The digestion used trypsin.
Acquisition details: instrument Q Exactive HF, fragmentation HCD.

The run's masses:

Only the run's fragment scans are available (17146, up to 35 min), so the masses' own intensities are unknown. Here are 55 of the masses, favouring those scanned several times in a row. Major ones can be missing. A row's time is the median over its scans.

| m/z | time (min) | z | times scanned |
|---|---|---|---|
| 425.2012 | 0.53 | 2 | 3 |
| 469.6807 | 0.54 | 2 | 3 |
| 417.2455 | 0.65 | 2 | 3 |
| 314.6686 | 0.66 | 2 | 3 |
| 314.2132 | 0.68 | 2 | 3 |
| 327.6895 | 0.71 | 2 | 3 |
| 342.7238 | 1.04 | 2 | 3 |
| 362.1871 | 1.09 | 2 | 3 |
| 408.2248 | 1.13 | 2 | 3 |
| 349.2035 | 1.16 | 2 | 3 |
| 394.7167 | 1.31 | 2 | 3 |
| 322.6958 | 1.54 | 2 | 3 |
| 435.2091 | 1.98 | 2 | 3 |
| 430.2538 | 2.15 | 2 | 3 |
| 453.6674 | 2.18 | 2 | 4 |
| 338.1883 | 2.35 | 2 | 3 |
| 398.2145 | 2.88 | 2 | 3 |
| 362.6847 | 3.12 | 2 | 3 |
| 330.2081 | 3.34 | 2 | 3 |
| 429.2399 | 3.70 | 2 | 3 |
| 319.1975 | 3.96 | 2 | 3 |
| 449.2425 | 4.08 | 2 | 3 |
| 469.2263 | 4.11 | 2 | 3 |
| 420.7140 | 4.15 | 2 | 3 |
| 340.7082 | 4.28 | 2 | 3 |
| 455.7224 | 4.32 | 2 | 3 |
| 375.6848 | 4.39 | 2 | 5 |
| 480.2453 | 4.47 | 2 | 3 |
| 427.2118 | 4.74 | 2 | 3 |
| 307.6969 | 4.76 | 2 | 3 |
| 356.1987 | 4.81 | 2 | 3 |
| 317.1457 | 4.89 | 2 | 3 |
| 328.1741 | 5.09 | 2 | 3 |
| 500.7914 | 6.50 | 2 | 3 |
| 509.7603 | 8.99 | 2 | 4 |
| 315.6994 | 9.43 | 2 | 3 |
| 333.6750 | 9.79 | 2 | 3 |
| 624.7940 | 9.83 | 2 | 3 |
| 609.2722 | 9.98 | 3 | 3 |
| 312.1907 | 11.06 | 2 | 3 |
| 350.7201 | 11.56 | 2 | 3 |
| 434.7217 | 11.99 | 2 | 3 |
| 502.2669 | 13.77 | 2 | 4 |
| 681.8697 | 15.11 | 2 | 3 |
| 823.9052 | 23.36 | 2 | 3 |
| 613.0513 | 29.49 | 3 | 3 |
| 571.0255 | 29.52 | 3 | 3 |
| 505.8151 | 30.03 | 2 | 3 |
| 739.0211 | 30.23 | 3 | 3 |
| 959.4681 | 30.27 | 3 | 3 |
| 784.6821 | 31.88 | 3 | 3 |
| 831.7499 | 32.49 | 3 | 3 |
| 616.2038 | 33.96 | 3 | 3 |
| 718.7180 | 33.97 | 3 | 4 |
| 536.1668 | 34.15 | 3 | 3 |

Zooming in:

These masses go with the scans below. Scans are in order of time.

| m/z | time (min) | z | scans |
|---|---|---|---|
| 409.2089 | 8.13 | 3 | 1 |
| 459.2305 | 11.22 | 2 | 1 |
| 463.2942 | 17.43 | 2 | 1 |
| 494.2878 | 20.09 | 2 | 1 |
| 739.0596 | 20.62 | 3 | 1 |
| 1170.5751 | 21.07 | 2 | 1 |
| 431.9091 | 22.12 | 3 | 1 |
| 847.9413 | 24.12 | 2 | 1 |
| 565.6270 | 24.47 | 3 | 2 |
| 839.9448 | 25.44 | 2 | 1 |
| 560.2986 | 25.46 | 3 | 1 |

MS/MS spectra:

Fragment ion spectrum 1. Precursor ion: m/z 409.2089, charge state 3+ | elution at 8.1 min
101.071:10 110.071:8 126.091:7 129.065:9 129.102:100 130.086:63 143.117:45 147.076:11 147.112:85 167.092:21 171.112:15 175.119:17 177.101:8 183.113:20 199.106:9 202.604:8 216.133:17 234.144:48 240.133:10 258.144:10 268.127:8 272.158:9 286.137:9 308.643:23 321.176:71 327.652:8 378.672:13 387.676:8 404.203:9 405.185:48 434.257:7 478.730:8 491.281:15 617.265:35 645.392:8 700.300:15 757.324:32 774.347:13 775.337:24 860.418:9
Ions assigned: none
Potential peptides: unknown

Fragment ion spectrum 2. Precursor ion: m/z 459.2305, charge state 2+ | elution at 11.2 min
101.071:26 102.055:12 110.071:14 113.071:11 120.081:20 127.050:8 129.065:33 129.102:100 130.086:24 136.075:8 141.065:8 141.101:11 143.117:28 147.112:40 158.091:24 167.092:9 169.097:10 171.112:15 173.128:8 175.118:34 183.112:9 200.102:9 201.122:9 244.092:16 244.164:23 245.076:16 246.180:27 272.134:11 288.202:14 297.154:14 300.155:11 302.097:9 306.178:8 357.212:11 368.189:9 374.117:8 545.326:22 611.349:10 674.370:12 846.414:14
Ions assigned: 147.112 = y1 +K, 246.180 = y2 +V, 545.326 = y5 +GLE, 674.370 = y6 +E, 846.414 = y8 +GD, 129.065 = b2 +AG, 244.092 = b3 +D, 129.102 = y1-H2O, 130.086 = y1-NH3, 357.212 = y3-H2O, 101.071 = a2, 300.155 = int(EGL), 302.097 = int(GDE), 102.055 = immonium E
Potential peptides:
1. AGDEGLEVK, very high, 99%

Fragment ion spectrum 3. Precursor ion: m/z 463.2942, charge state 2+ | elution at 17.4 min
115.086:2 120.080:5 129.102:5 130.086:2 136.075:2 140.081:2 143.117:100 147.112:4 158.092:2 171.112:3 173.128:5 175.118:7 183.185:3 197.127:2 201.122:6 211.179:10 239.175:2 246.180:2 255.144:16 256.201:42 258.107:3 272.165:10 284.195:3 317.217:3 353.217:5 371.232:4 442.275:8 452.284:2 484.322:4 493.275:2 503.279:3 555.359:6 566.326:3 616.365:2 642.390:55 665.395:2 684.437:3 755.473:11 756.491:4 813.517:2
Ions assigned: 175.118 = y1 +R, 442.275 = y4 +AVP, 642.390 = y6 +SI, 755.473 = y7 +I, 171.112 = b1 +(+57.02)-L, 284.195 = b2 +I, 158.092 = y1-NH3, 255.144 = y2-NH3, 353.217 = b3-H2O, 143.117 = a1, 256.201 = a2, 173.128 = int(IS-CO), 197.127 = int(VP), 201.122 = int(IS)
Potential peptides:
1. (+57.02)-LISIAVPR, high, 90%

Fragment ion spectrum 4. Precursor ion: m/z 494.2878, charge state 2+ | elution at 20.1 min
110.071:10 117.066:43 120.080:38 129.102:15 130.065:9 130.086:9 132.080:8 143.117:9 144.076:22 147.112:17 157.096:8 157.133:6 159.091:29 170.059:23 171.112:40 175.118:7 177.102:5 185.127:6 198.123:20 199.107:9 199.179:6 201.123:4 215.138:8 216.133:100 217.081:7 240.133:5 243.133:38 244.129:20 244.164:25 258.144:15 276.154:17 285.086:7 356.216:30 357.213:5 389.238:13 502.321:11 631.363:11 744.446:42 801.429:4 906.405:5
Ions assigned: 147.112 = y1 +K, 276.154 = y2 +E, 389.238 = y3 +I, 502.321 = y4 +L, 631.363 = y5 +E, 744.446 = y6 +L, 244.129 = b2 +(+57.02)-SV, 357.213 = b3 +L, 129.102 = y1-H2O, 130.086 = y1-NH3, 258.144 = y2-H2O, 117.066 = a1, 216.133 = a2, 215.138 = int(LE-CO), 243.133 = int(LE), 356.216 = int(LEL)
Potential peptides:
1. (+57.02)-SVLELIEK, moderate, 65%

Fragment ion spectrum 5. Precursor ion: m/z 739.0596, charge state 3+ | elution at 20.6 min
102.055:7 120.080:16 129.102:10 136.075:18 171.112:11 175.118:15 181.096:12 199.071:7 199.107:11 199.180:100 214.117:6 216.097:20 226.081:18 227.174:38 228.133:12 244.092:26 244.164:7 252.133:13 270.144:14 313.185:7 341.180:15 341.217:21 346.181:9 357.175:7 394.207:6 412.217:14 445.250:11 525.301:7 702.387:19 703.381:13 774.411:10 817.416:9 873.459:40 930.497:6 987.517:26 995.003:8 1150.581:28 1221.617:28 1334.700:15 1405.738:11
Ions assigned: 175.118 = y1 +R, 346.181 = y3 +GN, 445.250 = y4 +V, 702.387 = y6 +KE, 817.416 = y7 +D, 930.497 = y8 +L, 987.517 = y9 +G, 1150.581 = y10 +Y, 1221.617 = y11 +A, 1334.700 = y12 +L, 1405.738 = y13 +A, 774.411 = y15++ +AA, 873.459 = y17++ +PT, 995.003 = y19++ +NE, 227.174 = b2 +II, 341.217 = b3 +N, 199.180 = a2, 171.112 = int(GL), 181.096 = int(PT-H2O), 199.107 = int(PT), 214.117 = int(AAA), 216.097 = int(NE-CO), 226.081 = int(NE-H2O), 228.133 = int(IN), 244.092 = int(NE), 252.133 = int(PTA-H2O), 270.144 = int(PTA), 341.180 = int(PTAA), 357.175 = int(INE), 412.217 = int(PTAAA), 525.301 = int(PTAAAL), 102.055 = immonium E, 136.075 = immonium Y
Potential peptides:
1. IINEPTAAALAYGLDKEVGNR, very high, 99%

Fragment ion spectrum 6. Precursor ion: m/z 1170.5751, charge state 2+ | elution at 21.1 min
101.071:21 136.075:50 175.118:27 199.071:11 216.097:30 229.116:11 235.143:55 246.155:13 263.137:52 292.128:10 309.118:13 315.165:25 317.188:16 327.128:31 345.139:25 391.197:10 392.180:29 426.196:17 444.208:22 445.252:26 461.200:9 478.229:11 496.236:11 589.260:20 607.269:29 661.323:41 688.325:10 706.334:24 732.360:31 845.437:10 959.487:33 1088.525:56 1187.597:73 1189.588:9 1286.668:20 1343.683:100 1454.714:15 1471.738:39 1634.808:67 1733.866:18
Ions assigned: 175.118 = y1 +R, 246.155 = y2 +A, 317.188 = y3 +A, 445.252 = y4 +Q, 661.323 = y6 +SE, 732.360 = y7 +A, 845.437 = y8 +L, 959.487 = y9 +N, 1088.525 = y10 +E, 1187.597 = y11 +V, 1286.668 = y12 +V, 1343.683 = y13 +G, 1471.738 = y14 +Q, 1634.808 = y15 +Y, 1733.866 = y16 +V, 263.137 = b2 +YV, 392.180 = b3 +E, 607.269 = b5 +SQ, 706.334 = b6 +V, 1454.714 = y14-NH3, 461.200 = b4-H2O, 589.260 = b5-H2O, 688.325 = b6-H2O, 235.143 = a2, 216.097 = int(SQ), 229.116 = int(VE), 292.128 = int(YQ), 315.165 = int(SQV), 327.128 = int(ESQ-H2O), 345.139 = int(ESQ), 391.197 = int(QVY), 444.208 = int(VESQ), 478.229 = int(SQVY), 101.071 = immonium Q, 136.075 = immonium Y
Potential peptides:
1. YVESQVYQGVVENLASEQAAR, very high, 99%

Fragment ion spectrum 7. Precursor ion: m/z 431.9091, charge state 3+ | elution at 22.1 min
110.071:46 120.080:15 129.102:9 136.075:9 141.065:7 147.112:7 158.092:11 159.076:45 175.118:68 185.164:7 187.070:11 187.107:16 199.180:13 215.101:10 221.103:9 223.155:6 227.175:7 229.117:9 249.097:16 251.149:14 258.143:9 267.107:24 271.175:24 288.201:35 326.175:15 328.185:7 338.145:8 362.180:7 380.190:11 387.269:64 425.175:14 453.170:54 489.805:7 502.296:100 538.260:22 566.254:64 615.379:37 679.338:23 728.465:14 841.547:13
Ions assigned: 175.118 = y1 +R, 288.201 = y2 +I, 387.269 = y3 +V, 502.296 = y4 +D, 615.379 = y5 +I, 728.465 = y6 +I, 841.547 = y7 +L, 489.805 = y8++ +H, 187.070 = b2 +DA, 453.170 = b4 +EH, 566.254 = b5 +L, 679.338 = b6 +I, 158.092 = y1-NH3, 271.175 = y2-NH3, 159.076 = a2, 425.175 = a4, 538.260 = a5, 187.107 = int(DV-CO), 199.180 = int(LI-CO), 215.101 = int(DV), 223.155 = int(HL-CO), 227.175 = int(LI), 229.117 = int(ID), 249.097 = int(EH-H2O), 251.149 = int(HL), 267.107 = int(EH), 328.185 = int(IDV), 338.145 = int(AEH), 362.180 = int(EHL-H2O), 380.190 = int(EHL), 110.071 = immonium H
Potential peptides:
1. DAEHLIIDVIR, very high, 99%

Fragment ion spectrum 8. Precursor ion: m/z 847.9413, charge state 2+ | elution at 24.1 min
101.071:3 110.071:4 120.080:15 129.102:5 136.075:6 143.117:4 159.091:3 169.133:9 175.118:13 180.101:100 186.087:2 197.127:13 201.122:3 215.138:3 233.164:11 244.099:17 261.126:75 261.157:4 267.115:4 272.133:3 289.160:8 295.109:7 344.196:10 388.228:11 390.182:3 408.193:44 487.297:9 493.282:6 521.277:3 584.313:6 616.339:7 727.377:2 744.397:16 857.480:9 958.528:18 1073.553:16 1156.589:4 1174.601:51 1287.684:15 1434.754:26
Ions assigned: 175.118 = y1 +R, 289.160 = y2 +N, 388.228 = y3 +V, 487.297 = y4 +V, 616.339 = y5 +E, 744.397 = y6 +Q, 857.480 = y7 +I, 958.528 = y8 +T, 1073.553 = y9 +D, 1174.601 = y10 +T, 1287.684 = y11 +I, 1434.754 = y12 +F, 261.126 = b2 +LM(+15.99), 408.193 = b3 +F, 521.277 = b4 +I, 272.133 = y2-NH3, 727.377 = y6-NH3, 1156.589 = y10-H2O, 197.127 = b2-CH4SO, 344.196 = b3-CH4SO, 390.182 = b3-H2O, 493.282 = a4, 215.138 = int(IT), 233.164 = int(FI-CO), 261.157 = int(FI), 267.115 = int(M(+15.99)F-CO), 295.109 = int(M(+15.99)F), 101.071 = immonium Q, 120.080 = immonium F
Potential peptides:
1. LM(+15.99)FITDTIQEVVNR, very high, 99%

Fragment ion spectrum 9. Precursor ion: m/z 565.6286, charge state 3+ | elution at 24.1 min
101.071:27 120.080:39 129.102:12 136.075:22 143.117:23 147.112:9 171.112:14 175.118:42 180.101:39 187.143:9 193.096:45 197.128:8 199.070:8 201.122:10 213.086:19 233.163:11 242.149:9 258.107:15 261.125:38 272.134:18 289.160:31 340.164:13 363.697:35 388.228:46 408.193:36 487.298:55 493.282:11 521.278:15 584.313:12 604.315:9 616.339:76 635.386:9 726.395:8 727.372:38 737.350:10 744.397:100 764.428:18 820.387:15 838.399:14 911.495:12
The same neutral mass as scan 8, at another charge and at about the same time. Shared peaks include scan 8's b3, b4, y1, y2, y3, y4, y5 and y6.
Ions assigned: 175.118 = y1 +R, 289.160 = y2 +N, 388.228 = y3 +V, 487.298 = y4 +V, 616.339 = y5 +E, 744.397 = y6 +Q, 261.125 = b2 +LM(+15.99), 408.193 = b3 +F, 521.278 = b4 +I, 737.350 = b6 +TD, 838.399 = b7 +T, 272.134 = y2-NH3, 727.372 = y6-NH3, 363.697 = y6-H2O++, 197.128 = b2-CH4SO, 604.315 = b5-H2O, 820.387 = b7-H2O, 493.282 = a4, 242.149 = int(IQ), 258.107 = int(QE), 101.071 = immonium Q, 120.080 = immonium F
Potential peptides:
1. LM(+15.99)FITDTIQEVVNR, very high, 99%

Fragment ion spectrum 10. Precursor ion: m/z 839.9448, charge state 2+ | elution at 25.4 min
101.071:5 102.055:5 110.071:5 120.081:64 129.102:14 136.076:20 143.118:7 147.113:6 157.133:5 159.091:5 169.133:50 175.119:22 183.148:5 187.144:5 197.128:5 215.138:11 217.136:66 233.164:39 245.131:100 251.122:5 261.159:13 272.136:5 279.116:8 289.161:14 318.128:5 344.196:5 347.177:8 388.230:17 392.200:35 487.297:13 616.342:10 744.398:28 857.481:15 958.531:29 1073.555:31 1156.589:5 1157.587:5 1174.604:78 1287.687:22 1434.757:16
Relative to scan 9, this peptide measures about 15.99 Da lighter. Shared peaks include scan 9's y1, y2, y3, y4, y5 and y6. Moved by the same mass: scan 9's b2 to 245.131, b3 to 392.200.
Ions assigned: 175.119 = y1 +R, 289.161 = y2 +N, 388.230 = y3 +V, 487.297 = y4 +V, 616.342 = y5 +E, 744.398 = y6 +Q, 857.481 = y7 +I, 958.531 = y8 +T, 1073.555 = y9 +D, 1174.604 = y10 +T, 1287.687 = y11 +I, 1434.757 = y12 +F, 245.131 = b2 +LM, 392.200 = b3 +F, 272.136 = y2-NH3, 1156.589 = y10-H2O, 1157.587 = y10-NH3, 217.136 = a2, 187.144 = int(IT-CO), 197.128 = int(IT-H2O), 215.138 = int(IT), 233.164 = int(FI-CO), 251.122 = int(MF-CO), 261.159 = int(FI), 279.116 = int(MF), 318.128 = int(TDT), 101.071 = immonium Q, 102.055 = immonium E, 120.081 = immonium F
Potential peptides:
1. LMFITDTIQEVVNR, very high, 99%

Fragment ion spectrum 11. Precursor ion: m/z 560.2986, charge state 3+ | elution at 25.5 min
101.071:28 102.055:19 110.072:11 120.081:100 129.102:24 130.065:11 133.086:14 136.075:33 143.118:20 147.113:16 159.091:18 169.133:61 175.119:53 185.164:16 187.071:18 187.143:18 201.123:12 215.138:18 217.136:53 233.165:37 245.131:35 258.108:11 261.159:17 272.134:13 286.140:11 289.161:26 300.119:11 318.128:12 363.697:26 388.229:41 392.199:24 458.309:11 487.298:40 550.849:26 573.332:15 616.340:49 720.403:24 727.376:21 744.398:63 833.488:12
Same neutral mass as scan 10, in a different charge state and at about the same time. Shared peaks include that scan's b2, b3, y1, y2, y3, y4, y5 and y6.
Ions assigned: 175.119 = y1 +R, 289.161 = y2 +N, 388.229 = y3 +V, 487.298 = y4 +V, 616.340 = y5 +E, 744.398 = y6 +Q, 245.131 = b2 +LM, 392.199 = b3 +F, 272.134 = y2-NH3, 727.376 = y6-NH3, 363.697 = y6-H2O++, 217.136 = a2, 187.143 = int(IT-CO), 215.138 = int(IT), 233.165 = int(FI-CO), 258.108 = int(QE), 261.159 = int(FI), 300.119 = int(TDT-H2O), 318.128 = int(TDT), 101.071 = immonium Q, 102.055 = immonium E, 120.081 = immonium F
Potential peptides:
1. LMFITDTIQEVVNR, very high, 99%

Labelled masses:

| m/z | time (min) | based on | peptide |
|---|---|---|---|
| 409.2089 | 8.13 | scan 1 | unlabelled |
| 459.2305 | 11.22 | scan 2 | AGDEGLEVK |
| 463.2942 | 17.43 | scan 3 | (+57.02)-LISIAVPR |
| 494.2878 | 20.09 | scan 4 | (+57.02)-SVLELIEK (uncertain) |
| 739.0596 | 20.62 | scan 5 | IINEPTAAALAYGLDKEVGNR |
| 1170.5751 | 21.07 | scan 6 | YVESQVYQGVVENLASEQAAR |
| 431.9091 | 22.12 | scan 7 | DAEHLIIDVIR |
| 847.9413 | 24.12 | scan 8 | LM(+15.99)FITDTIQEVVNR |
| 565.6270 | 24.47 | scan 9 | LM(+15.99)FITDTIQEVVNR |
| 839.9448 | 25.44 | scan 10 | LMFITDTIQEVVNR |
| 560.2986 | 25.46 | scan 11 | LMFITDTIQEVVNR |